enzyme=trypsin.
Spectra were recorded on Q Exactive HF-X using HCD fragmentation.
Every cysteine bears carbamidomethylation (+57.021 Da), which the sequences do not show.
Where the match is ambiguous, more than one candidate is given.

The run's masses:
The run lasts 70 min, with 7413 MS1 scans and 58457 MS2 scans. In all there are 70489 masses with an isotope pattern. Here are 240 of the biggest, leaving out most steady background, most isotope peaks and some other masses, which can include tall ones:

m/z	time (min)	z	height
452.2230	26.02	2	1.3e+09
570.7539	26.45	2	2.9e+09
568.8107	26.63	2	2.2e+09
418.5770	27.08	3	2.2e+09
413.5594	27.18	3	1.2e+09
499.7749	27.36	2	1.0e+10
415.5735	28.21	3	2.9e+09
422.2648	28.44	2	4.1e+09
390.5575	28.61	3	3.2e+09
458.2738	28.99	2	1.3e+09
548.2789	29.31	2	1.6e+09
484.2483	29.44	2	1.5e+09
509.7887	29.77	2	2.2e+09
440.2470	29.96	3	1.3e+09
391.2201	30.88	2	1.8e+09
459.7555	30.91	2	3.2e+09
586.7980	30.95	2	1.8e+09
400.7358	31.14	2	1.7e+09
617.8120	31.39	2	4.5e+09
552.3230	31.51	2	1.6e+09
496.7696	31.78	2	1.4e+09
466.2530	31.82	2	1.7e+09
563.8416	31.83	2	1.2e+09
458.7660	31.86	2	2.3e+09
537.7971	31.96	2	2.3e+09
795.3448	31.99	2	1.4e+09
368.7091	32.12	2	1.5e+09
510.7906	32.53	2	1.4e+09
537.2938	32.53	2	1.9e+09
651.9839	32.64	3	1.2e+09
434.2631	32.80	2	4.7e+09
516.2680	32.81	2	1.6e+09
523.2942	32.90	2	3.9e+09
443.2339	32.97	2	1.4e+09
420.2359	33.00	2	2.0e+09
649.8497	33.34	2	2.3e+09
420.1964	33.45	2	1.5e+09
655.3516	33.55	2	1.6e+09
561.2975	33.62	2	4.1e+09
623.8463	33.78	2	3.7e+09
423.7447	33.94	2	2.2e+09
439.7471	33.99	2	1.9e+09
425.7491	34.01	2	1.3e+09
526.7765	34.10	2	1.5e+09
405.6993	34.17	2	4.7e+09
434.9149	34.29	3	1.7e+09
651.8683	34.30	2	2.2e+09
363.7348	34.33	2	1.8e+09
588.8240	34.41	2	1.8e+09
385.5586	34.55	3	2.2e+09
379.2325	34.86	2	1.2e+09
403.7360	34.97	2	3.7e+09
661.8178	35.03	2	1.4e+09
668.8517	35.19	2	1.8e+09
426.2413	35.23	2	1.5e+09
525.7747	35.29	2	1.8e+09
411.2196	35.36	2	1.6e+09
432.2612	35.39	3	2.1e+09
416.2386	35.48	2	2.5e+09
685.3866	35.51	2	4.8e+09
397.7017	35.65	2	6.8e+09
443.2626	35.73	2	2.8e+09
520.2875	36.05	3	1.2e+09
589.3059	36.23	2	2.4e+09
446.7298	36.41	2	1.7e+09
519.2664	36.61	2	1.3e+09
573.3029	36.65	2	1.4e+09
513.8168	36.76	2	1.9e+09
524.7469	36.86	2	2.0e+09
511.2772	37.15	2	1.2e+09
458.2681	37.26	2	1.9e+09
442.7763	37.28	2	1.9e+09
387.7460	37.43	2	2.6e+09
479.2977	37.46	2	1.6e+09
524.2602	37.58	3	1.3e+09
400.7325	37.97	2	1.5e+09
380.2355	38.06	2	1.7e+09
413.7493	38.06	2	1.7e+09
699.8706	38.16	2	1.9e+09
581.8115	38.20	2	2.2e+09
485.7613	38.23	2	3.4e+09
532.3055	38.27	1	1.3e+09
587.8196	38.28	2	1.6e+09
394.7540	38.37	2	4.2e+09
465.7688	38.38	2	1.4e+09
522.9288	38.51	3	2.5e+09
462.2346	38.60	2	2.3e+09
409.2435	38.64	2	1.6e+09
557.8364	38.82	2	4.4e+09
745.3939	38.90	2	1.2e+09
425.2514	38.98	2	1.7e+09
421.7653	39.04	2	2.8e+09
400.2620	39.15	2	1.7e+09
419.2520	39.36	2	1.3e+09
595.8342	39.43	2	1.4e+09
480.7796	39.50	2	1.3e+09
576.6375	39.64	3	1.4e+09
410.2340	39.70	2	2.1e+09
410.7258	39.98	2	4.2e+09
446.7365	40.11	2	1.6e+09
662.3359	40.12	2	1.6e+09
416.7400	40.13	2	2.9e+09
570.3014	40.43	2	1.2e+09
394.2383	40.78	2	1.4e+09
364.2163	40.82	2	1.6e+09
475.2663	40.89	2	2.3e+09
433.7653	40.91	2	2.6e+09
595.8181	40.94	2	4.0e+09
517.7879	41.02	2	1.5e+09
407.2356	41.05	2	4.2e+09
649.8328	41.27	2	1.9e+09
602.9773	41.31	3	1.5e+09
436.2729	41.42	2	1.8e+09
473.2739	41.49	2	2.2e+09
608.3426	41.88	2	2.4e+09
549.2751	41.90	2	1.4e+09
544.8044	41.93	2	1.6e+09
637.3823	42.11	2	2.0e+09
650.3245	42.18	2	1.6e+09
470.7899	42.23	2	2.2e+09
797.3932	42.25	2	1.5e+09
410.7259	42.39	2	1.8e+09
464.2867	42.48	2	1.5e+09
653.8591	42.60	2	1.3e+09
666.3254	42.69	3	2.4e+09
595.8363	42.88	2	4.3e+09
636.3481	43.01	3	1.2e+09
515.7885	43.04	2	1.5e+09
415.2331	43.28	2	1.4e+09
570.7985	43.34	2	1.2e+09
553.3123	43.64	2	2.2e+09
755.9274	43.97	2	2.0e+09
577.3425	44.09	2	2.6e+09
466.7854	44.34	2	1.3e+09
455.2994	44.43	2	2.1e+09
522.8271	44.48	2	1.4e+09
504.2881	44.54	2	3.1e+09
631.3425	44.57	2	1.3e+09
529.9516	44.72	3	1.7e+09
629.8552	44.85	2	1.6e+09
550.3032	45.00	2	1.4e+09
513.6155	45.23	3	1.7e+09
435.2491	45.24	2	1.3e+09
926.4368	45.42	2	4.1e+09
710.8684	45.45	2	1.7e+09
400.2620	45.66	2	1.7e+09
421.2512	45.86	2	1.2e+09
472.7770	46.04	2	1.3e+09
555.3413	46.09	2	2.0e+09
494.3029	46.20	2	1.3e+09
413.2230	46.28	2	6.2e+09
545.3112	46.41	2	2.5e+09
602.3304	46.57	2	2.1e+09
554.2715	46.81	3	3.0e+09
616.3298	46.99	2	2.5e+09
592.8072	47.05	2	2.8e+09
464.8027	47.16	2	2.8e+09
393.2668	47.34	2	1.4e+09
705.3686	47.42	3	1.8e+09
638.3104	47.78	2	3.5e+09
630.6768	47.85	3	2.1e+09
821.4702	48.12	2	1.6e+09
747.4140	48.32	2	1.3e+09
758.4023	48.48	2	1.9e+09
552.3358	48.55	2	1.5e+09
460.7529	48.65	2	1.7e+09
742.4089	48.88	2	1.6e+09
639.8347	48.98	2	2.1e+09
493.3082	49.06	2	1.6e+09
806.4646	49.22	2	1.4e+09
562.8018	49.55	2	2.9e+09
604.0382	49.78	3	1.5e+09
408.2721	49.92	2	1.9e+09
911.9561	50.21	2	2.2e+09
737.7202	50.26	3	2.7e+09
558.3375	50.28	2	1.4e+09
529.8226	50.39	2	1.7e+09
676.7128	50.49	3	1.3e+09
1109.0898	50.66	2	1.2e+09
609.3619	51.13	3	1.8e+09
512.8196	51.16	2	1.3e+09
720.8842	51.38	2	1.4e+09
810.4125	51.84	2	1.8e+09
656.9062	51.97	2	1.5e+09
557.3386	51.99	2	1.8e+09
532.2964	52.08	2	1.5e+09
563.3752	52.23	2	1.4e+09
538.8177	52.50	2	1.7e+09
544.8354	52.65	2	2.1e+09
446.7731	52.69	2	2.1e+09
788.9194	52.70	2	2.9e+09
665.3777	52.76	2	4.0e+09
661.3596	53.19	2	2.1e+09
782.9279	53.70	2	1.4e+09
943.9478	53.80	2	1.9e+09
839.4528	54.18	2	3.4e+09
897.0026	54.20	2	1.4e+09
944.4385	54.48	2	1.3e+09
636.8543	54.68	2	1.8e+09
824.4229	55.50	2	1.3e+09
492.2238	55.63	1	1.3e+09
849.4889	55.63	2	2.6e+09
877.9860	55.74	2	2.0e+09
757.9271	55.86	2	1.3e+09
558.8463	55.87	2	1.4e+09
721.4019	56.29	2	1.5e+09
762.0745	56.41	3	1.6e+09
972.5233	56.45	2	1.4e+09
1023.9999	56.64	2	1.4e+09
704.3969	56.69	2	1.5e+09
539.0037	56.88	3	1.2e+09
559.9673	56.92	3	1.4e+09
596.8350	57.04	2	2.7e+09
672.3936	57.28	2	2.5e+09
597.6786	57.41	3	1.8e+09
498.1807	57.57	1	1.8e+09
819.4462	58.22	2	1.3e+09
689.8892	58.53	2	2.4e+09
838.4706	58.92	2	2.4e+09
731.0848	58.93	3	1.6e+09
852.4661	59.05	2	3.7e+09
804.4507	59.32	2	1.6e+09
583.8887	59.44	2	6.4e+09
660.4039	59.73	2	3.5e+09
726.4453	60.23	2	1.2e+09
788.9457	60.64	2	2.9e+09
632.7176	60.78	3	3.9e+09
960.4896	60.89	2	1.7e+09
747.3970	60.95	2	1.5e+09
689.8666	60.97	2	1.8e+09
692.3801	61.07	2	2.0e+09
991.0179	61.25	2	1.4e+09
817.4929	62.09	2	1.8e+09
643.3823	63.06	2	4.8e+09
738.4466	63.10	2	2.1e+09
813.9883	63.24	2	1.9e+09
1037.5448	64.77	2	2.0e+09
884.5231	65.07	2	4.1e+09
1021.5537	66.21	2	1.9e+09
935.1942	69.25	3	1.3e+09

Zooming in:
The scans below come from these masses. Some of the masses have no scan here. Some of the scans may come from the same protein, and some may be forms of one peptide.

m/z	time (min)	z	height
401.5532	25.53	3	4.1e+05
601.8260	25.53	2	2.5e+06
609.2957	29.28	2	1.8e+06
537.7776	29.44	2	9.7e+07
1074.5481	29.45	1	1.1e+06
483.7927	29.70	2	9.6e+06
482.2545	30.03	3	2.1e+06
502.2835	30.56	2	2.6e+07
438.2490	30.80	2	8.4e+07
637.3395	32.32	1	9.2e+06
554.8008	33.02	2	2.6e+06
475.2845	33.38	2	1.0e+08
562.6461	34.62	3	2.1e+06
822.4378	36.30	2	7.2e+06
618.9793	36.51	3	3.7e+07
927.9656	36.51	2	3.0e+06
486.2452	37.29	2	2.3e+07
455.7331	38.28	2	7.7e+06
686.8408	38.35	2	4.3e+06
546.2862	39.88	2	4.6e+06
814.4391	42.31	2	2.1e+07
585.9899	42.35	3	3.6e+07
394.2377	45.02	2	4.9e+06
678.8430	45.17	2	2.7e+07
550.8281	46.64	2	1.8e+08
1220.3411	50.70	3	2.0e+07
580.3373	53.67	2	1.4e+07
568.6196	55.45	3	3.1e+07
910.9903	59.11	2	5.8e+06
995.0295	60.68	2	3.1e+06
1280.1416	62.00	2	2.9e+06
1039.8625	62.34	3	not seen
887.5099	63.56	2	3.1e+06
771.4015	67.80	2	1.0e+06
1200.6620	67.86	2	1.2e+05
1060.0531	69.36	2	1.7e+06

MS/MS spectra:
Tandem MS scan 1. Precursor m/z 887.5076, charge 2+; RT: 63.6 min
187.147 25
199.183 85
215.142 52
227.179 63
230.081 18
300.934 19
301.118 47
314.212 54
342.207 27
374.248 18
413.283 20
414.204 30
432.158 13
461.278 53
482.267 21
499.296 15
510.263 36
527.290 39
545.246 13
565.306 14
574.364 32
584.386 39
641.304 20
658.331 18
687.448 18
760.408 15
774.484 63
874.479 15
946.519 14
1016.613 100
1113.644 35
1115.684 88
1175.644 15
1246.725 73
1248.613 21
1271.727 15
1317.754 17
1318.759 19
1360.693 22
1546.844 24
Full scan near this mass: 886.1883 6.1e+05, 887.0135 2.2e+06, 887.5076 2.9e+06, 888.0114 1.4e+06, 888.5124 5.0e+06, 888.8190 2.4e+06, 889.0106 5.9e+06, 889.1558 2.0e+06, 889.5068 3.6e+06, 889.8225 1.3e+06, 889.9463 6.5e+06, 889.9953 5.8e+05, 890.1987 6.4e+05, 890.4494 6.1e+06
Top hit: none found

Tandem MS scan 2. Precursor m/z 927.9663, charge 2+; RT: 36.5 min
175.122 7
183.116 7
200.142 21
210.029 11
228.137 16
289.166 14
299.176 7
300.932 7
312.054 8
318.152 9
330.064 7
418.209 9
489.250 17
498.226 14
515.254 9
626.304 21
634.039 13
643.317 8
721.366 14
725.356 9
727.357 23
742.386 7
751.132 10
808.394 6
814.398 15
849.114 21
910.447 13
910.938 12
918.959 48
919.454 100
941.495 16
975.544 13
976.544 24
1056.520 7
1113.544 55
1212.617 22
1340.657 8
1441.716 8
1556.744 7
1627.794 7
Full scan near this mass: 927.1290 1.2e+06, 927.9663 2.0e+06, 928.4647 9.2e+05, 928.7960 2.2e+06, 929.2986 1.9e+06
Top hit: QVADTQVGDTITHAENR
Probability: 99%
From: Elongation factor 4 (lepA, A0A1D2JX39)
Fragment assignments: {"175.122": "y1", "200.142": "a2", "228.137": "b2", "289.166": "y2", "299.176": "b3", "418.209": "y3", "489.250": "y4", "498.226": "b5-NH3", "515.254": "b5", "626.304": "y5", "643.317": "b6", "721.366": "y13++", "725.356": "b7-NH3", "727.357": "y6", "742.386": "b7", "814.398": "y15++", "918.959": "precursor-H2O++", "919.454": "precursor-NH3++", "941.495": "y8", "1056.520": "y9", "1113.544": "y10", "1212.617": "y11", "1441.716": "y13", "1556.744": "y14", "1627.794": "y15"}

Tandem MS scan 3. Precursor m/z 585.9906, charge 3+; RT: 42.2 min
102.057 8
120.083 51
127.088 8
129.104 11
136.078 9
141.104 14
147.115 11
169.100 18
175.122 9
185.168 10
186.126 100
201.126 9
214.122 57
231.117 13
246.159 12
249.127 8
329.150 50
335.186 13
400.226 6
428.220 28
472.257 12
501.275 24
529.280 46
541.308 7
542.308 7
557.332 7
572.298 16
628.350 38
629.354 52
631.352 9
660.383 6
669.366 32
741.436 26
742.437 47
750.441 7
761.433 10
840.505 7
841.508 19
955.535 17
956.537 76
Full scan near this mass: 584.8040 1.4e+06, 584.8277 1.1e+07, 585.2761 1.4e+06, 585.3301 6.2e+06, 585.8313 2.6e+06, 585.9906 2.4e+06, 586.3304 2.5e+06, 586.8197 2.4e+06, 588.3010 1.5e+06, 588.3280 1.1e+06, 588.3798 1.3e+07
Top hit: KDVLGFTPSAAPAPEQK
Probability: 90%
From: Dihydrolipoamide acetyltransferase component of pyruvate dehydrogenase complex (CNY62_01960, A0A1D2L7B2)
Fragment assignments: {"102.057": "immonium E", "120.083": "immonium F", "129.104": "y1-H2O", "147.115": "y1", "335.186": "y6++", "501.275": "y4", "628.350": "b13++", "660.383": "b6", "669.366": "y6", "761.433": "b7"}
Likely co-fragmented peptide: NVDVIVGPEAR, charge 2, m/z 584.83; its peaks: y1 175.122, b2 214.122, y2 246.159, b3 329.150, b4 428.220, y4 472.257, y5 529.280, b5 541.308, y7 741.436, y8 840.505, y9 955.535

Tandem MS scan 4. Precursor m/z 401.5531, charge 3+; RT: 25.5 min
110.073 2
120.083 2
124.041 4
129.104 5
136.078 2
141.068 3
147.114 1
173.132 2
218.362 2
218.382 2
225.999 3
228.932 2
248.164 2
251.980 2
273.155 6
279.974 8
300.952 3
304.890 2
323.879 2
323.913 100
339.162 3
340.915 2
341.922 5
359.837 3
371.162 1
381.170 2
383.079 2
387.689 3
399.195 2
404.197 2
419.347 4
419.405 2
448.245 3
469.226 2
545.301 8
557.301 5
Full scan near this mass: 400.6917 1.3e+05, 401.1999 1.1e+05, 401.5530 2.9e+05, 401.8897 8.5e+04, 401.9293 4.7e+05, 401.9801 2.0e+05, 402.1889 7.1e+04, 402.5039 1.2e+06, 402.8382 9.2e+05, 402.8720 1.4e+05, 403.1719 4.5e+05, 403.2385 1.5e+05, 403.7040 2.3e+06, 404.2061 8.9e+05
Top hit: KEEGLTPAETK
Probability: 85%
From: UPF0291 protein BTBSAS_100005 (BTBSAS_100005, A0A1D2LT98)
Fragment assignments: {"129.104": "y1-H2O", "147.114": "y1", "248.164": "y2", "273.155": "y5++", "448.245": "y4", "545.301": "y5", "557.301": "b5"}

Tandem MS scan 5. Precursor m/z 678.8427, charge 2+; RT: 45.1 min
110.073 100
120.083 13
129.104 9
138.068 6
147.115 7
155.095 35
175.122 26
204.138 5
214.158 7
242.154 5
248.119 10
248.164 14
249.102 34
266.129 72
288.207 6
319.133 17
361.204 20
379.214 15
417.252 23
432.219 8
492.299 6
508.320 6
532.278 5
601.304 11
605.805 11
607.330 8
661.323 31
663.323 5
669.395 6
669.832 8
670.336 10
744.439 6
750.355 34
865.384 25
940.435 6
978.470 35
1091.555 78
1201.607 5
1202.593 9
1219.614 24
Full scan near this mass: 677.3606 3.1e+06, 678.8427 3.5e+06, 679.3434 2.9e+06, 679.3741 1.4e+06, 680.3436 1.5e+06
Top hit: HQLLDSMDLER
Probability: 99%
From: Elongation factor 4 (lepA, A0A1D2JX39)
Fragment assignments: {"110.073": "immonium H", "175.122": "y1", "214.158": "internal QL-CO", "242.154": "internal QL", "248.119": "b2-H2O", "249.102": "b2-NH3", "266.129": "b2", "361.204": "b3-H2O", "379.214": "b3", "417.252": "y3", "492.299": "b4", "532.278": "y4", "601.304": "y10-H2O++", "607.330": "b5", "663.323": "y5", "669.832": "precursor-H2O++", "670.336": "precursor-H2O++ isotope", "750.355": "y6", "865.384": "y7", "940.435": "b8", "978.470": "y8", "1091.555": "y9", "1201.607": "y10-H2O", "1202.593": "y10-NH3", "1219.614": "y10"}

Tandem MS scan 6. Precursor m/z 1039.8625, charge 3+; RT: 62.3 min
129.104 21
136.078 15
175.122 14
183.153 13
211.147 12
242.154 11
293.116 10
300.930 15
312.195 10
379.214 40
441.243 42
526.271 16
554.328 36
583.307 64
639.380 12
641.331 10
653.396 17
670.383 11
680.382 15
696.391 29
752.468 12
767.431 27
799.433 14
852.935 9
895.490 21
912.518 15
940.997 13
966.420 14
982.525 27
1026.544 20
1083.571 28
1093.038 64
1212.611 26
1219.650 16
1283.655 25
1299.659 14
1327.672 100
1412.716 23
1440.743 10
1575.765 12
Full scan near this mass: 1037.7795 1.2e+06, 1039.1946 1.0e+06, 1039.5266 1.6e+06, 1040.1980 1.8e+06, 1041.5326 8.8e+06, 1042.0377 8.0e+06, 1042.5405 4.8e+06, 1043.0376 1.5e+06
Top hit: DALEKLELNDSALQYEAETSQALGFGFR as its M+2 isotope
Probability: 90%
Not ruled out: DALEKLELNDSALQ(+0.98)YEAETSQALGFGFR as its M+1 isotope 5%
The 1 Da shift has two readings: isotope or deamidation.
From: Elongation factor 4 (lepA, A0A1D2JX39)
Fragment assignments for the leading candidate: {"136.078": "immonium Y", "175.122": "y1", "242.154": "internal LQ", "293.116": "internal YE", "379.214": "y3", "583.307": "y5", "641.331": "b12-H2O++", "670.383": "b6", "696.391": "y6", "767.431": "y7", "799.433": "b7", "895.490": "y8", "912.518": "b8", "982.525": "y9", "1083.571": "y10", "1212.611": "y11", "1283.655": "y12", "1299.659": "b12", "1575.765": "y14"}

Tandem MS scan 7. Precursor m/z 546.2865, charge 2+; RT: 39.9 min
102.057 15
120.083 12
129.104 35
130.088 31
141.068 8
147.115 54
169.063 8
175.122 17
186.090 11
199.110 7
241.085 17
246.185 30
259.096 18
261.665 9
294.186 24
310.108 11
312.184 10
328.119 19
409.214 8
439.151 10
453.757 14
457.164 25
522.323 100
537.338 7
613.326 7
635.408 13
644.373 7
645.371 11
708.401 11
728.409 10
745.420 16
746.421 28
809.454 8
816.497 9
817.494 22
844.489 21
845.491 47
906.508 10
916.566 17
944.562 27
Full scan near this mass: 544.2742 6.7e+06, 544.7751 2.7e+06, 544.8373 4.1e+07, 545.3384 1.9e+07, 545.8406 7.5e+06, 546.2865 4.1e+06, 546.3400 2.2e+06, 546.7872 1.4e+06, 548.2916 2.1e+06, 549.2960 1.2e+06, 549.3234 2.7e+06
Top hit: (-17.03)-QSEELPLHR
Probability: 99%
From: Uncharacterized protein (CNY62_03800, A0A1D2LQ36)
Fragment assignments: {"102.057": "immonium E", "175.122": "y1", "261.665": "y4++", "310.108": "b3-H2O", "312.184": "y2", "328.119": "b3", "439.151": "b4-H2O", "457.164": "b4", "522.323": "y4", "635.408": "y5"}

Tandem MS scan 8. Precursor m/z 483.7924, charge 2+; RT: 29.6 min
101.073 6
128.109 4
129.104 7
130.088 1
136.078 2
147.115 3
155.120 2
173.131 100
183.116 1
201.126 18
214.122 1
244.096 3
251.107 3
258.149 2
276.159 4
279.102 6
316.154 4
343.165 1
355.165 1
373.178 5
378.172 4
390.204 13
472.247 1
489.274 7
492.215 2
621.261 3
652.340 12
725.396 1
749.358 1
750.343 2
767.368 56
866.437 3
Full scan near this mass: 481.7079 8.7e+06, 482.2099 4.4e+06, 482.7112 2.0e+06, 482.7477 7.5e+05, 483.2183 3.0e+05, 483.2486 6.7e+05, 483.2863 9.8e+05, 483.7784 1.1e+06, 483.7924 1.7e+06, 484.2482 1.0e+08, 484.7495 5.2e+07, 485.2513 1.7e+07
Top hit: unknown

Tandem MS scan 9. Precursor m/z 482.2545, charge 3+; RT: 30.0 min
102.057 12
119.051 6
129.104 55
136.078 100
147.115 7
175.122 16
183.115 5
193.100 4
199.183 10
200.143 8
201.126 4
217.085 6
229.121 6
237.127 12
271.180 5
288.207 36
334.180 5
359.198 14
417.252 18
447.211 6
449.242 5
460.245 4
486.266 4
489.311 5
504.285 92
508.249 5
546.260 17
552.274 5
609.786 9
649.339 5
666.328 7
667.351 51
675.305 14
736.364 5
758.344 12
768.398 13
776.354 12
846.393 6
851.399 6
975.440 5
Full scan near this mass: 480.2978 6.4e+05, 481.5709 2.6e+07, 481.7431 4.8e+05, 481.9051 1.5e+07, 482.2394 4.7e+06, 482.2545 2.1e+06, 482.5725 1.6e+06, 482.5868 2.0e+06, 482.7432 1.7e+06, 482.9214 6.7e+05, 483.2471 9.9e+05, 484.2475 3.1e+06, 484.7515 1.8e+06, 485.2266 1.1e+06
Top hit: ILDKEGN(+0.98)DVTPDK
Probability: 85%
From: UPF0291 protein BTBSAS_100005 (BTBSAS_100005, A0A1D2LT98)
Fragment assignments: {"102.057": "immonium E", "129.104": "y1-H2O", "147.115": "y1", "199.183": "a2", "359.198": "y3", "460.245": "y4", "552.274": "y10++", "609.786": "y11++", "666.328": "y12++", "846.393": "y8", "975.440": "y9"}

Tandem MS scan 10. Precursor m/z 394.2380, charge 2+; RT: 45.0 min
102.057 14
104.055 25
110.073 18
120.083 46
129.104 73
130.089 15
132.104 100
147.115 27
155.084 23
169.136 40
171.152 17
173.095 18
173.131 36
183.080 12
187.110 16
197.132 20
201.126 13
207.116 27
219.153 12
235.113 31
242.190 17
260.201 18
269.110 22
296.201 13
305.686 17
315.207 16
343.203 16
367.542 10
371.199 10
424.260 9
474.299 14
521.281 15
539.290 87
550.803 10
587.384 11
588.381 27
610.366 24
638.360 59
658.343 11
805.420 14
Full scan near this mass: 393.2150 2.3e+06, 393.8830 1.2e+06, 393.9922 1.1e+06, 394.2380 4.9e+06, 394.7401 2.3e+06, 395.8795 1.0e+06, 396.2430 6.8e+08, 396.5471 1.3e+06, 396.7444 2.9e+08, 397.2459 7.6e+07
Top hit: EALKDVL
Probability: 90%
From: Uncharacterized protein (CNY62_03800, A0A1D2LQ36)
Fragment assignments: {"102.057": "a1", "132.104": "y1", "173.095": "a2", "183.080": "b2-H2O", "424.260": "b4-H2O", "474.299": "y4", "539.290": "b5-H2O", "587.384": "y5", "638.360": "b6-H2O"}

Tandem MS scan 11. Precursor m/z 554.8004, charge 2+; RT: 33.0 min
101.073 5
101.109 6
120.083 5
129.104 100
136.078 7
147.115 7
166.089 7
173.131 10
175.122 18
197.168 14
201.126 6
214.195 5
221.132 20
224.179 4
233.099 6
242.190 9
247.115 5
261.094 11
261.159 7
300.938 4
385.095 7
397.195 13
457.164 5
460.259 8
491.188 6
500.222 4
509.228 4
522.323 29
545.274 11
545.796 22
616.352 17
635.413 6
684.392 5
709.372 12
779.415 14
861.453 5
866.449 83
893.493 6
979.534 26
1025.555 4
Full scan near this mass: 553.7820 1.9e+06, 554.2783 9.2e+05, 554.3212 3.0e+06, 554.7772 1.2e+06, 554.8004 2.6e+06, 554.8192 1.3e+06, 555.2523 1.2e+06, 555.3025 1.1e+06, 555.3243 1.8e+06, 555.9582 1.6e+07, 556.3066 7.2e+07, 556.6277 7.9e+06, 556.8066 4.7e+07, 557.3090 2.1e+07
Top hit: QSEELPLHR
Probability: 90%
From: Uncharacterized protein (CNY62_03800, A0A1D2LQ36)
Fragment assignments: {"101.073": "a1", "175.122": "y1", "457.164": "b4-NH3", "522.323": "y4", "545.796": "precursor-H2O++", "893.493": "y7"}

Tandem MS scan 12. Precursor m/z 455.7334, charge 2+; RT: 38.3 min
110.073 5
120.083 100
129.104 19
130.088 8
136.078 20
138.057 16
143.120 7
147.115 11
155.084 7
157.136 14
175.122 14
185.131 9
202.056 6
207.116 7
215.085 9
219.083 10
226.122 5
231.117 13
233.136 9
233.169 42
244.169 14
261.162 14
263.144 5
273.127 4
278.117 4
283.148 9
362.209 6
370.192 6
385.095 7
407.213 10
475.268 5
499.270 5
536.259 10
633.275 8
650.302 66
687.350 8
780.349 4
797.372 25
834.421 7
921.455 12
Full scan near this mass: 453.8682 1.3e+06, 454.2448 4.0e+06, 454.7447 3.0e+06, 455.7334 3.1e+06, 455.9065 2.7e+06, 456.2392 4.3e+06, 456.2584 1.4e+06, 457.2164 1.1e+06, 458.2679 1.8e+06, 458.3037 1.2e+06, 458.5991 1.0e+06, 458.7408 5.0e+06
Top hit: LFNETMR
Probability: 99%
From: Uncharacterized protein (CNY62_03800, A0A1D2LQ36)
Fragment assignments: {"120.083": "immonium F", "175.122": "y1", "233.169": "a2", "261.162": "b2", "407.213": "y3", "536.259": "y4", "633.275": "y5-NH3", "650.302": "y5", "780.349": "y6-NH3", "797.372": "y6"}
Likely co-fragmented peptide: IAM(+15.99)LSFSTHGSAK, charge 3, m/z 455.91; its peaks: y1 147.115, b2 185.131, y4 362.209, y5 499.270, y7 687.350, y8 834.421, y9 921.455

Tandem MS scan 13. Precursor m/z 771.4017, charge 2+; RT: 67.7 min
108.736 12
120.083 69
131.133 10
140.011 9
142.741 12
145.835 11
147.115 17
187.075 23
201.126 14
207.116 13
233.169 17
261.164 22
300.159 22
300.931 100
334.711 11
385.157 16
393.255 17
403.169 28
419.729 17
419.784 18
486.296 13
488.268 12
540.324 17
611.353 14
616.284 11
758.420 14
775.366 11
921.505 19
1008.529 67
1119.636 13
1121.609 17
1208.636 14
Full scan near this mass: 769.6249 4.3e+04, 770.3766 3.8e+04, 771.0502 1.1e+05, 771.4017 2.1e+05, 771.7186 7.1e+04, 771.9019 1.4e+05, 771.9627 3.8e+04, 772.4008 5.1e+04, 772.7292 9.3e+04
Top hit: EGFSISYFAFFVK
Probability: 99%
From: Dihydrolipoamide acetyltransferase component of pyruvate dehydrogenase complex (CNY62_01960, A0A1D2L7B2)
Fragment assignments: {"120.083": "immonium F", "147.115": "y1", "187.075": "b2", "201.126": "internal SI", "393.255": "y3", "403.169": "b4-H2O", "540.324": "y4", "611.353": "y5", "758.420": "y6", "921.505": "y7", "1008.529": "y8", "1121.609": "y9", "1208.636": "y10"}

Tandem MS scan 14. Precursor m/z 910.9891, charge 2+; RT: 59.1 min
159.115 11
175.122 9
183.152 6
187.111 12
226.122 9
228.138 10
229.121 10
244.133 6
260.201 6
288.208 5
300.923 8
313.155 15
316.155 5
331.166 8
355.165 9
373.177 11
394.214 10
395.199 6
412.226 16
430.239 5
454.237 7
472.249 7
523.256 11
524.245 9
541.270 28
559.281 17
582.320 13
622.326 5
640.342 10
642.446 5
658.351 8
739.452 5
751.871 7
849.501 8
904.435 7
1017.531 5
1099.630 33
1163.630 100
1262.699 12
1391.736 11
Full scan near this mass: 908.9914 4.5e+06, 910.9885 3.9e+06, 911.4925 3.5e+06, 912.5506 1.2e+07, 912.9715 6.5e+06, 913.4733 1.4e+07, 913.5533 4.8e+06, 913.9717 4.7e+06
Top hit: SVGSVEVPQEAFM(+15.99)AILK
Probability: 90%
From: Elongation factor 4 (lepA, A0A1D2JX39)
Fragment assignments: {"159.115": "a2", "187.111": "b2", "226.122": "b3-H2O", "229.121": "internal VE", "244.133": "b3", "260.201": "y2", "313.155": "b4-H2O", "316.155": "internal SVE", "331.166": "b4", "355.165": "internal PQE", "373.177": "internal GSVE", "412.226": "b5-H2O", "430.239": "b5", "454.237": "internal EVPQ", "541.270": "b6-H2O", "559.281": "b6", "582.320": "y10++", "640.342": "b7-H2O", "658.351": "b7", "1099.630": "y10-CH4SO", "1163.630": "y10", "1262.699": "y11", "1391.736": "y12"}

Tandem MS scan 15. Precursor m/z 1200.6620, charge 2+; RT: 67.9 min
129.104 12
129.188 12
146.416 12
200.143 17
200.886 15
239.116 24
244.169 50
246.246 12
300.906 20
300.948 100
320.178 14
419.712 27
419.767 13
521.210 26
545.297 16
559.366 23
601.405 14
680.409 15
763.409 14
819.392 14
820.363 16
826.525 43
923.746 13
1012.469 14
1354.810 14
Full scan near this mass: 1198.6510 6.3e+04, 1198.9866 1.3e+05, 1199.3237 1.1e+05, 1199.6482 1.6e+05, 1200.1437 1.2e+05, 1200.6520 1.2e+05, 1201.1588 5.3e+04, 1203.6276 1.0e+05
Top hit: unassigned

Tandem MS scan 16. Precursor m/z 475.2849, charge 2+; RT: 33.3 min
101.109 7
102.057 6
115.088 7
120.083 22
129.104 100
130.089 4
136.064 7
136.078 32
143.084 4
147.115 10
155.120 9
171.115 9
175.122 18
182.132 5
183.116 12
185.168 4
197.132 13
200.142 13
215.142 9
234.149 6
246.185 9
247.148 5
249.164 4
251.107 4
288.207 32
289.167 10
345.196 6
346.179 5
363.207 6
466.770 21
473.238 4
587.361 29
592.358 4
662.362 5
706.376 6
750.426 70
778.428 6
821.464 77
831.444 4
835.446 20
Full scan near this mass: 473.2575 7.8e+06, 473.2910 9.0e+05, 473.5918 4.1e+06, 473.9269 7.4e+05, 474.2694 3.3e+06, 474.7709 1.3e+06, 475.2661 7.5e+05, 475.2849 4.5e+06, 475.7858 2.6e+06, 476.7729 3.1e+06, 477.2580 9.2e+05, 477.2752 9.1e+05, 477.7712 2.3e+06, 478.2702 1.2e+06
Top hit: KAYLGEIR
Probability: 99%
From: UPF0291 protein BTBSAS_100005 (BTBSAS_100005, A0A1D2LT98)
Fragment assignments: {"101.109": "a1", "102.057": "immonium E", "136.078": "immonium Y", "171.115": "internal LG", "175.122": "y1", "182.132": "b2-H2O", "183.116": "b2-NH3", "200.142": "b2", "288.207": "y2", "345.196": "b3-H2O", "346.179": "b3-NH3", "363.207": "b3", "466.770": "precursor-NH3++", "587.361": "y5", "662.362": "b6", "750.426": "y6", "821.464": "y7"}

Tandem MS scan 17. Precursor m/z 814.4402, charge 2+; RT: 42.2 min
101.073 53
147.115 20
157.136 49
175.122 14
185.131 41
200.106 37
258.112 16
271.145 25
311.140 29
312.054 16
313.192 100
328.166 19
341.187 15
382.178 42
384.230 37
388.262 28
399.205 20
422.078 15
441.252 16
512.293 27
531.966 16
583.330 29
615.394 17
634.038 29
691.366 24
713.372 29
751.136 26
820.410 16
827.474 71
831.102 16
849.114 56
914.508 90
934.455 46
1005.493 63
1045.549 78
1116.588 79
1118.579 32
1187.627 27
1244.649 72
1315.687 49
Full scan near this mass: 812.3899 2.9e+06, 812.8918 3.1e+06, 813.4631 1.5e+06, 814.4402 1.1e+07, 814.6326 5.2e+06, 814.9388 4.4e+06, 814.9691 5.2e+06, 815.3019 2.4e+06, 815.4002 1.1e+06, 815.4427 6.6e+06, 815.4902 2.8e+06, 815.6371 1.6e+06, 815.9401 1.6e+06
Top hit: AIQAGAAMSPDQVAAVK
Probability: 99%
From: MFS transporter (BTBSAS_140047, A0A1D2LPV2)
Fragment assignments: {"101.073": "immonium Q", "147.115": "y1", "157.136": "a2", "185.131": "b2", "200.106": "internal QA", "271.145": "internal AGAA", "313.192": "b3", "328.166": "internal QAGA", "384.230": "b4", "388.262": "y4", "441.252": "b5", "512.293": "b6", "583.330": "b7", "615.394": "y6", "713.372": "y15-H2O++", "827.474": "y8", "914.508": "y9", "1045.549": "y10", "1116.588": "y11", "1187.627": "y12", "1244.649": "y13", "1315.687": "y14"}

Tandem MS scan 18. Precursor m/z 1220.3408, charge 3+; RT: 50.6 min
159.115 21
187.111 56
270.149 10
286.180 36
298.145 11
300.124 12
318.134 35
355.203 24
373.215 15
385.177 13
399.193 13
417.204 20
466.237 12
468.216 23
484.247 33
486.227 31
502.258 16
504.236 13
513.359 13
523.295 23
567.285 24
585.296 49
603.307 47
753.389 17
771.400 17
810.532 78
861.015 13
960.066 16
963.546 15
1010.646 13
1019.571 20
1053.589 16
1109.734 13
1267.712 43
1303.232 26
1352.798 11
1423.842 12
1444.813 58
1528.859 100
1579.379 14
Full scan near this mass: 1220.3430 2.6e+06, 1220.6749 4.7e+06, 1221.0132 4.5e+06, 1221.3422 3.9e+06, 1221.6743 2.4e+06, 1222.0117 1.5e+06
Top hit: SVVSETPAPSVAPTASASTPTPTVAAGDVTVPVTPIRK
Probability: 90%
From: Dihydrolipoamide acetyltransferase component of pyruvate dehydrogenase complex (CNY62_01960, A0A1D2L7B2)
Fragment assignments: {"159.115": "a2", "187.111": "b2", "270.149": "internal TPA", "286.180": "b3", "300.124": "internal SET-H2O", "318.134": "internal SET", "355.203": "b4-H2O", "373.215": "b4", "399.193": "internal ETPA", "417.204": "internal VSET", "484.247": "b5-H2O", "502.258": "b5", "513.359": "y4", "523.295": "internal PAPSVA", "585.296": "b6-H2O", "603.307": "b6", "753.389": "b8-H2O", "771.400": "b8", "810.532": "y7", "861.015": "y17++", "960.066": "y19++", "1010.646": "y9", "1267.712": "y26++", "1303.232": "y27++", "1352.798": "y13", "1423.842": "y14", "1444.813": "y30++", "1528.859": "y32++", "1579.379": "y33++"}

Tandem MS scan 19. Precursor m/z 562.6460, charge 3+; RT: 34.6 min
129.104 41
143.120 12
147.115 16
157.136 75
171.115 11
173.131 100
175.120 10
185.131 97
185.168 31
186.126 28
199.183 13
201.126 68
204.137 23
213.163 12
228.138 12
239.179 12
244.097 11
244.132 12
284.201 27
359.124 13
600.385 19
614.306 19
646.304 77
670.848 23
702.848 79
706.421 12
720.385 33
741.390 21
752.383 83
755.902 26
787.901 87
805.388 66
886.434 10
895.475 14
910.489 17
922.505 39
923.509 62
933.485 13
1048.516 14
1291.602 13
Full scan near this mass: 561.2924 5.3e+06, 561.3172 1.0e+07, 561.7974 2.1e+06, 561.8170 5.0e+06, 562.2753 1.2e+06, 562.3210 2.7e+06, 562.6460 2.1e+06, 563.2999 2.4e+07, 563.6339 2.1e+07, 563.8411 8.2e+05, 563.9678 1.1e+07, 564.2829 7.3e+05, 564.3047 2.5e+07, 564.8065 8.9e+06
Top hit: unknown

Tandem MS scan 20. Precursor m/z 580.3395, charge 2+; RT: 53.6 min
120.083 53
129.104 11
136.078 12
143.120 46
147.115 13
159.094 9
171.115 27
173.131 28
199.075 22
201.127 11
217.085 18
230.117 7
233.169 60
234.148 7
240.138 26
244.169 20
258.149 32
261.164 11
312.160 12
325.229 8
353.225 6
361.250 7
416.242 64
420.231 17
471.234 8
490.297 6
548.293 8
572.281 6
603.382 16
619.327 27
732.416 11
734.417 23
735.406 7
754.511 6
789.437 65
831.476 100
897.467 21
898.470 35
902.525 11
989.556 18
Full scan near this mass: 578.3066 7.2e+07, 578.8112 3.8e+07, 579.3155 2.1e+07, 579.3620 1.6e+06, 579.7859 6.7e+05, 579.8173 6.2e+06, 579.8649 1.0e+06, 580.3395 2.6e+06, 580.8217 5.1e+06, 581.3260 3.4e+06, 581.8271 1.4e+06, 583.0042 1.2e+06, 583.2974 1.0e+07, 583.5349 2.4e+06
Top hit: GLSLGIAQWSK
Probability: 90%
From: Uncharacterized protein (CNY62_03800, A0A1D2LQ36)
Fragment assignments: {"129.104": "y1-H2O", "143.120": "a2", "147.115": "y1", "159.094": "immonium W", "171.115": "b2", "234.148": "y2", "240.138": "b3-H2O", "258.149": "b3", "353.225": "b4-H2O", "420.231": "y3", "548.293": "y4", "619.327": "y5", "732.416": "y6", "789.437": "y7", "902.525": "y8", "989.556": "y9"}

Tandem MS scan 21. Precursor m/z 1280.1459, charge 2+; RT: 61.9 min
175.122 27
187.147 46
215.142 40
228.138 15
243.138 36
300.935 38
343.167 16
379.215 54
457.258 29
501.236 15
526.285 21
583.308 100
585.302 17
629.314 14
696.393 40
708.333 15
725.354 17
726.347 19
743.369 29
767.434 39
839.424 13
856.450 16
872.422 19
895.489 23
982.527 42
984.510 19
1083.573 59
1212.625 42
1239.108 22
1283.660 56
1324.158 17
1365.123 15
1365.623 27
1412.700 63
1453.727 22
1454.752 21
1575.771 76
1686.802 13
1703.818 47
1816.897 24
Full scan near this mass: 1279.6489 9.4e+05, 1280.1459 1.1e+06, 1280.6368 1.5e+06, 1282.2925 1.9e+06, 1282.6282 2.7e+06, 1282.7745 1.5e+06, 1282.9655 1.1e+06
Top hit: LELNDSALQYEAETSQALGFGFR
Probability: 99%
From: Elongation factor 4 (lepA, A0A1D2JX39)
Fragment assignments: {"175.122": "y1", "215.142": "a2", "228.138": "internal LN", "243.138": "b2", "343.167": "internal LND", "379.215": "y3", "526.285": "y4", "583.308": "y5", "585.302": "b5", "696.393": "y6", "725.354": "b7-H2O", "726.347": "b7-NH3", "743.369": "b7", "767.434": "y7", "839.424": "b8-NH3", "856.450": "b8", "895.489": "y8", "982.527": "y9", "984.510": "b9", "1083.573": "y10", "1212.625": "y11", "1283.660": "y12", "1412.700": "y13", "1575.771": "y14", "1686.802": "y15-NH3", "1703.818": "y15"}

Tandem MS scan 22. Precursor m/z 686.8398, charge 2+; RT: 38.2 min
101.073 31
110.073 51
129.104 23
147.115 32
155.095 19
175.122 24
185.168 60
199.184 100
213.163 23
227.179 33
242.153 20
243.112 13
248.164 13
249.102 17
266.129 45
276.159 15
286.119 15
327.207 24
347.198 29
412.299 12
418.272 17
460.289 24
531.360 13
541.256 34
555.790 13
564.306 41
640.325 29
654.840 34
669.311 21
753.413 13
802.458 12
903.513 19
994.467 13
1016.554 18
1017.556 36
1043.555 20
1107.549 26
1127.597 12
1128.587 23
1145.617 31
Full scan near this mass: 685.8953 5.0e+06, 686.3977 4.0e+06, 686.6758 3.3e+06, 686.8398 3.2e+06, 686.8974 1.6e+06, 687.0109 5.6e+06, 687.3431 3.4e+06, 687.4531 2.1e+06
Compared with scan 5, the neutral mass is about 15.99 Da heavier. The peaks in common include that scan's b2 and y1. Shifted by that mass: that scan's y8 to 994.467, y9 to 1107.549.
Top hit: HQLLDSM(+15.99)DLER
Probability: 90%
From: Elongation factor 4 (lepA, A0A1D2JX39)
Fragment assignments: {"110.073": "immonium H", "175.122": "y1", "249.102": "b2-NH3", "266.129": "b2", "994.467": "y8", "1107.549": "y9"}

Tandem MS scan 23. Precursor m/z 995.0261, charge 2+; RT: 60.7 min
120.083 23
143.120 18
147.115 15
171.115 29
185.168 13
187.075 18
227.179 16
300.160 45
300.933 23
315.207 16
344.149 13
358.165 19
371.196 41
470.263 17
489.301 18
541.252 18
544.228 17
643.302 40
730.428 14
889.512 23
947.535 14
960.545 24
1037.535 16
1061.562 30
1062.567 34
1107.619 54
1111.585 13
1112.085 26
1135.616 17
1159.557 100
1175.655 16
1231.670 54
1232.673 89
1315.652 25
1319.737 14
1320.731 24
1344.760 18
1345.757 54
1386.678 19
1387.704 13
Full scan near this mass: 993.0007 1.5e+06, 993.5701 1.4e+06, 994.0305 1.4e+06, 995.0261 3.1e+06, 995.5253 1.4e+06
Top hit: GEIEDVIGLDASEAVLASAK as its M+2 isotope
Probability: 90%
From: Elongation factor 4 (lepA, A0A1D2JX39)
Fragment assignments: {"147.115": "y1", "187.075": "b2", "300.160": "b3", "344.149": "internal EDV", "358.165": "internal IED", "544.228": "b5", "643.302": "b6", "1061.562": "y11", "1062.567": "y11 isotope", "1231.670": "y13", "1232.673": "y13 isotope", "1344.760": "y14", "1345.757": "y14 isotope"}

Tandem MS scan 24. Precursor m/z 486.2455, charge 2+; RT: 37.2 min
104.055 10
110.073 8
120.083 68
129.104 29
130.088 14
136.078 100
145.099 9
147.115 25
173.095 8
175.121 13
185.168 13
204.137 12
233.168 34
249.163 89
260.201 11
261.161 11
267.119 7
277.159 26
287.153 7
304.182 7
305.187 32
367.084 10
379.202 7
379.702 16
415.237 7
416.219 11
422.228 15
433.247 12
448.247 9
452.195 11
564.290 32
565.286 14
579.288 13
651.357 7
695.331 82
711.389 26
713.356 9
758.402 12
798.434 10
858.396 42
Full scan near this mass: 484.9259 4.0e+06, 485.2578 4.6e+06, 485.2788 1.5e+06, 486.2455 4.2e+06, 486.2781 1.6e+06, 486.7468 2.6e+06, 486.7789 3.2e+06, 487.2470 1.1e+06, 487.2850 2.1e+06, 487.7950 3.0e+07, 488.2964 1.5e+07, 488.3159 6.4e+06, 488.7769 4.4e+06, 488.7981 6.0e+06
Top hit: IYMMQTGK
Probability: 99%
From: Elongation factor 4 (lepA, A0A1D2JX39)
Fragment assignments: {"104.055": "immonium M", "129.104": "y1-H2O", "130.088": "y1-NH3", "136.078": "immonium Y", "147.115": "y1", "204.137": "y2", "249.163": "a2", "277.159": "b2", "305.187": "y3", "415.237": "y4-H2O", "416.219": "y4-NH3", "433.247": "y4", "564.290": "y5", "695.331": "y6", "858.396": "y7"}

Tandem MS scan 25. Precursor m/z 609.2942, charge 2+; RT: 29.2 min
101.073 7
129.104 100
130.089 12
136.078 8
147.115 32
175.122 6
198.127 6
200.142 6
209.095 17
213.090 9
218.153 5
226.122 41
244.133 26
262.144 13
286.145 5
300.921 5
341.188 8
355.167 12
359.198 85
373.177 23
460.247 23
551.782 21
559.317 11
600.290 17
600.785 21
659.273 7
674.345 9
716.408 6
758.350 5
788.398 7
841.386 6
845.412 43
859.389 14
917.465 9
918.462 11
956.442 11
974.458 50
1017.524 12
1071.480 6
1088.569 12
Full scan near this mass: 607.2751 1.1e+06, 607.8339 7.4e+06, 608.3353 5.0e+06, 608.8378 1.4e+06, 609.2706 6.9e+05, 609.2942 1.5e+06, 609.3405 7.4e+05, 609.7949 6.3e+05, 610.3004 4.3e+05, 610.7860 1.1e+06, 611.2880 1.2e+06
Against scan 9, this peptide measures about 227.17 Da lighter. The peaks in common include scan 9's y1, y3 and y4.
Top hit: DKEGNDVTPDK
Probability: 99%
From: UPF0291 protein BTBSAS_100005 (BTBSAS_100005, A0A1D2LT98)
Fragment assignments: {"129.104": "y1-H2O", "130.089": "y1-NH3", "147.115": "y1", "213.090": "internal PD", "226.122": "b2-H2O", "244.133": "b2", "262.144": "y2", "341.188": "y3-H2O", "355.167": "b3-H2O", "359.198": "y3", "373.177": "b3", "460.247": "y4", "551.782": "y10++", "559.317": "y5", "600.290": "precursor-H2O++", "600.785": "precursor-NH3++", "659.273": "b6", "674.345": "y6", "758.350": "b7", "788.398": "y7", "841.386": "b8-H2O", "845.412": "y8", "859.389": "b8", "956.442": "b9", "974.458": "y9", "1071.480": "b10"}

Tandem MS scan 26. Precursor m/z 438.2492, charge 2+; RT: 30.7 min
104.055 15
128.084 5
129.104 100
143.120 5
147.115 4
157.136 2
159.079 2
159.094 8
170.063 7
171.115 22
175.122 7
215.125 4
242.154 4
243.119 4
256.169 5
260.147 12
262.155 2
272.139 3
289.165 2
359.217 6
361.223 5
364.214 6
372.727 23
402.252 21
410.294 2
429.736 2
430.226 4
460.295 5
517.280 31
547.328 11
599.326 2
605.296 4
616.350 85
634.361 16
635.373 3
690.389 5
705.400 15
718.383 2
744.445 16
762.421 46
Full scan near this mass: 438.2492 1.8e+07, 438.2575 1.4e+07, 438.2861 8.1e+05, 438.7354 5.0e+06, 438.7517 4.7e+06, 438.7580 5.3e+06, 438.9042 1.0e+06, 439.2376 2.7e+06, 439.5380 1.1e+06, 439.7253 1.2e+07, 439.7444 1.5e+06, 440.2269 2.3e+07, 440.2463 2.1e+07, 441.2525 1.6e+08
Top hit: MKVDLNR
Probability: 99%
From: UPF0291 protein BTBSAS_100005 (BTBSAS_100005, A0A1D2LT98)
Fragment assignments: {"104.055": "immonium M", "175.122": "y1", "243.119": "b2-NH3", "260.147": "b2", "272.139": "y2-NH3", "289.165": "y2", "359.217": "b3", "364.214": "y6-NH3++", "372.727": "y6++", "402.252": "y3", "429.736": "precursor-NH3++", "517.280": "y4", "599.326": "y5-NH3", "616.350": "y5", "744.445": "y6"}

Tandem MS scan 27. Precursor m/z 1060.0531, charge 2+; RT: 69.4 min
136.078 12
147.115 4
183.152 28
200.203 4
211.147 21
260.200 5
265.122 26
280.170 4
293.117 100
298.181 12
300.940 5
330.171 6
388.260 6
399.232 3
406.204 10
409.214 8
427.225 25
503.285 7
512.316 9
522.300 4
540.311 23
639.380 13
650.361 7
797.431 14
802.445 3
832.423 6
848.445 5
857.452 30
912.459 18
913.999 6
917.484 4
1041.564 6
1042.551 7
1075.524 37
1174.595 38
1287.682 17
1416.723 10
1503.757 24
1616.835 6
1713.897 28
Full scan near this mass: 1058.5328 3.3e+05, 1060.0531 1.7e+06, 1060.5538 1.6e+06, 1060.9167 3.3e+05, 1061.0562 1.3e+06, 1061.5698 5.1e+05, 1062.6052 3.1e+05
Top hit: YEIPLSEIVYDFFDQLK
Probability: 99%
From: Elongation factor 4 (lepA, A0A1D2JX39)
Fragment assignments: {"136.078": "immonium Y", "147.115": "y1", "183.152": "internal IP-CO", "211.147": "internal IP", "260.200": "y2", "265.122": "a2", "280.170": "internal PLS-H2O", "293.117": "b2", "298.181": "internal PLS", "330.171": "internal LSE", "388.260": "y3", "406.204": "b3", "427.225": "internal PLSE", "503.285": "y4", "540.311": "internal PLSEI", "639.380": "internal PLSEIV", "650.361": "y5", "797.431": "y6", "832.423": "b7", "848.445": "y14-H2O++", "857.452": "y14++", "912.459": "y7", "913.999": "y15++", "1075.524": "y8", "1174.595": "y9", "1287.682": "y10", "1416.723": "y11", "1503.757": "y12", "1616.835": "y13", "1713.897": "y14"}

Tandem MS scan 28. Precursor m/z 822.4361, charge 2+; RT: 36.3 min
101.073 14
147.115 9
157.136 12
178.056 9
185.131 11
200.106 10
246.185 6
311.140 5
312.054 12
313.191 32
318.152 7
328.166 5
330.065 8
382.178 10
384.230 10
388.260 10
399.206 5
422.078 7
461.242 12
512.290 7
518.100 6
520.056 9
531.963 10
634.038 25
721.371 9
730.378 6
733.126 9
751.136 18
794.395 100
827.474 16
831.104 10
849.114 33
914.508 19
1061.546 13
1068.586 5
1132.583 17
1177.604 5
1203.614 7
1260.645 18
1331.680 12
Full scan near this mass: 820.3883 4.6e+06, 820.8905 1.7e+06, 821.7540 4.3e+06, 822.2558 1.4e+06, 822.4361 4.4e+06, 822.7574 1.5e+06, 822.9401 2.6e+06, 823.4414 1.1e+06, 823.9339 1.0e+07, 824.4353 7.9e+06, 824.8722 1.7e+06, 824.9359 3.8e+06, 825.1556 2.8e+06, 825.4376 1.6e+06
Relative to scan 17, this peptide measures about 15.99 Da heavier. Shared peaks include scan 17's b2, b3, b4, b6, y1, y4, y8 and y9. Moved by the same mass: that scan's y10 to 1061.546, y11 to 1132.583, y12 to 1203.614, y13 to 1260.645, y14 to 1331.680.
Top hit: AIQAGAAM(+15.99)SPDQVAAVK
Probability: 99%
From: MFS transporter (BTBSAS_140047, A0A1D2LPV2)
Fragment assignments: {"101.073": "immonium Q", "147.115": "y1", "157.136": "a2", "185.131": "b2", "200.106": "internal AGA", "246.185": "y2", "313.191": "b3", "328.166": "internal QAGA", "384.230": "b4", "388.260": "y4", "512.290": "b6", "721.371": "y15-H2O++", "730.378": "y15++", "827.474": "y8", "914.508": "y9", "1061.546": "y10", "1068.586": "y11-CH4SO", "1132.583": "y11", "1203.614": "y12", "1260.645": "y13", "1331.680": "y14"}

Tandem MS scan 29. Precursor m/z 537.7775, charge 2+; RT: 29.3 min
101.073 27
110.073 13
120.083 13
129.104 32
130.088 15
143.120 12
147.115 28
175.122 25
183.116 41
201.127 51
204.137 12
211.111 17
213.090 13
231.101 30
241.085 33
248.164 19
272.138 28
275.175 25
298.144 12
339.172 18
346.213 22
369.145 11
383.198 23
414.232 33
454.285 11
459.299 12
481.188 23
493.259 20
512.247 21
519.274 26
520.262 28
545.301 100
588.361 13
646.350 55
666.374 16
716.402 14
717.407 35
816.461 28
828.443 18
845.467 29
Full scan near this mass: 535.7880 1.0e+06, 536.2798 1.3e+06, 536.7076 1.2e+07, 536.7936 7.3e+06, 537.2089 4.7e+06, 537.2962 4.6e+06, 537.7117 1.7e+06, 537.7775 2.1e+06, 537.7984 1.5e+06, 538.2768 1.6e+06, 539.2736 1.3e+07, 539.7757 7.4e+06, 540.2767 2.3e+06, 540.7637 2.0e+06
Compared with scan 4, the neutral mass is about 128.10 Da lighter. Shared peaks include scan 4's y1, y2 and y5.
Top hit: EEGLTPAETK
Probability: 99%
From: UPF0291 protein BTBSAS_100005 (BTBSAS_100005, A0A1D2LT98)
Fragment assignments: {"129.104": "y1-H2O", "130.088": "y1-NH3", "147.115": "y1", "231.101": "a2", "241.085": "b2-H2O", "248.164": "y2", "298.144": "internal PAE", "512.247": "b5-H2O", "545.301": "y5", "646.350": "y6", "816.461": "y8"}

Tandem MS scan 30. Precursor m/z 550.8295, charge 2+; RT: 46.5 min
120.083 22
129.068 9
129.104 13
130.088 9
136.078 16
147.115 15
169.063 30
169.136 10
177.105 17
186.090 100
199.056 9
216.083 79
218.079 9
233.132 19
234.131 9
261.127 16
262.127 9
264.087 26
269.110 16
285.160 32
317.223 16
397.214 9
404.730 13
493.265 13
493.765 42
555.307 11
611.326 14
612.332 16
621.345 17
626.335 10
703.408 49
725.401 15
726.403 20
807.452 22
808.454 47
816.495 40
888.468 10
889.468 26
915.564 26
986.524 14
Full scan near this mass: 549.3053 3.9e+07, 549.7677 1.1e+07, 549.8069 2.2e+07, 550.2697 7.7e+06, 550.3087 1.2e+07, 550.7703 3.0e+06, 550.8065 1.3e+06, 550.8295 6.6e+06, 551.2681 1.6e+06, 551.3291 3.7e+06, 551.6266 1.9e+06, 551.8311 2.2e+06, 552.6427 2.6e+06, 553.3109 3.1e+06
Top hit: GQVLGTIDGLK
Probability: 99%
From: UPF0291 protein BTBSAS_100005 (BTBSAS_100005, A0A1D2LT98)
Fragment assignments: {"129.104": "y1-H2O", "130.088": "y1-NH3", "147.115": "y1", "169.063": "b2-NH3", "186.090": "b2", "285.160": "b3", "317.223": "y3", "703.408": "y7", "816.495": "y8", "915.564": "y9"}

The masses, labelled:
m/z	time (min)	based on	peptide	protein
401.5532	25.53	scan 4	KEEGLTPAETK	UPF0291 protein BTBSAS_100005 (A0A1D2LT98)
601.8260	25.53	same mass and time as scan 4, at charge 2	KEEGLTPAETK	UPF0291 protein BTBSAS_100005 (A0A1D2LT98)
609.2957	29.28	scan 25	DKEGNDVTPDK	UPF0291 protein BTBSAS_100005 (A0A1D2LT98)
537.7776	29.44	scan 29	EEGLTPAETK	UPF0291 protein BTBSAS_100005 (A0A1D2LT98)
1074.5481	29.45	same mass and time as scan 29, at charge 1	EEGLTPAETK	UPF0291 protein BTBSAS_100005 (A0A1D2LT98)
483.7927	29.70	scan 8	unlabelled	-
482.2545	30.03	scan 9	ILDKEGN(+0.98)DVTPDK	UPF0291 protein BTBSAS_100005 (A0A1D2LT98)
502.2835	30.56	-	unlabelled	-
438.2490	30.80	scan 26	MKVDLNR	UPF0291 protein BTBSAS_100005 (A0A1D2LT98)
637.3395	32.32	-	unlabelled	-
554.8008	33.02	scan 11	QSEELPLHR	Uncharacterized protein (A0A1D2LQ36)
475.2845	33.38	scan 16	KAYLGEIR	UPF0291 protein BTBSAS_100005 (A0A1D2LT98)
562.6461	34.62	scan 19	unlabelled	-
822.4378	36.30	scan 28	AIQAGAAM(+15.99)SPDQVAAVK	MFS transporter (A0A1D2LPV2)
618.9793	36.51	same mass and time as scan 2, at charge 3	QVADTQVGDTITHAENR	lepA
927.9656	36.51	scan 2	QVADTQVGDTITHAENR	lepA
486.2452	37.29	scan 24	IYMMQTGK	lepA
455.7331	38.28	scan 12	LFNETMR	Uncharacterized protein (A0A1D2LQ36)
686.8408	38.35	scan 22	HQLLDSM(+15.99)DLER	lepA
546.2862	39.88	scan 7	(-17.03)-QSEELPLHR	Uncharacterized protein (A0A1D2LQ36)
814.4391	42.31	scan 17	AIQAGAAMSPDQVAAVK	MFS transporter (A0A1D2LPV2)
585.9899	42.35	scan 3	KDVLGFTPSAAPAPEQK	Dihydrolipoamide acetyltransferase component of pyruvate dehydrogenase complex (A0A1D2L7B2)
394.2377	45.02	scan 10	EALKDVL	Uncharacterized protein (A0A1D2LQ36)
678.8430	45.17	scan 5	HQLLDSMDLER	lepA
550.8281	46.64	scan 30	GQVLGTIDGLK	UPF0291 protein BTBSAS_100005 (A0A1D2LT98)
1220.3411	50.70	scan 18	SVVSETPAPSVAPTASASTPTPTVAAGDVTVPVTPIRK	Dihydrolipoamide acetyltransferase component of pyruvate dehydrogenase complex (A0A1D2L7B2)
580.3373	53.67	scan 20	GLSLGIAQWSK	Uncharacterized protein (A0A1D2LQ36)
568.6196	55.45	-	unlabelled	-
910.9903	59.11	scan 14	SVGSVEVPQEAFM(+15.99)AILK	lepA
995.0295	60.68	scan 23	GEIEDVIGLDASEAVLASAK as its M+2 isotope	lepA
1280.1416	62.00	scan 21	LELNDSALQYEAETSQALGFGFR	lepA
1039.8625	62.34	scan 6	DALEKLELNDSALQYEAETSQALGFGFR as its M+2 isotope	lepA
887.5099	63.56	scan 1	unlabelled	-
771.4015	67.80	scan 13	EGFSISYFAFFVK	Dihydrolipoamide acetyltransferase component of pyruvate dehydrogenase complex (A0A1D2L7B2)
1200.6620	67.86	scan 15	unlabelled	-
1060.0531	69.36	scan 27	YEIPLSEIVYDFFDQLK	lepA

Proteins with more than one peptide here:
- Scans 2, 5, 6, 14, 21, 22, 23, 24 and 27: 8 peptides of Elongation factor 4 (lepA, A0A1D2JX39). These scans cover residues 47-57, 154-173, 232-239, 273-289, 321-348, 453-469 and 587-603 of its 610 residues.
- Scans 3, 13 and 18: 3 peptides of Dihydrolipoamide acetyltransferase component of pyruvate dehydrogenase complex (CNY62_01960, A0A1D2L7B2). These scans cover residues 156-210 and 252-264 of its 430 residues.
- Scans 4, 9, 16, 25, 26, 29 and 30: 7 peptides of UPF0291 protein BTBSAS_100005 (BTBSAS_100005, A0A1D2LT98). These scans cover residues 1-7, 16-26 and 33-64 of its 86 residues.
- Scans 7, 10, 11, 12 and 20: 4 peptides of Uncharacterized protein (CNY62_03800, A0A1D2LQ36). These scans cover residues 34-44, 65-73, 132-138 and 153-159 of its 159 residues.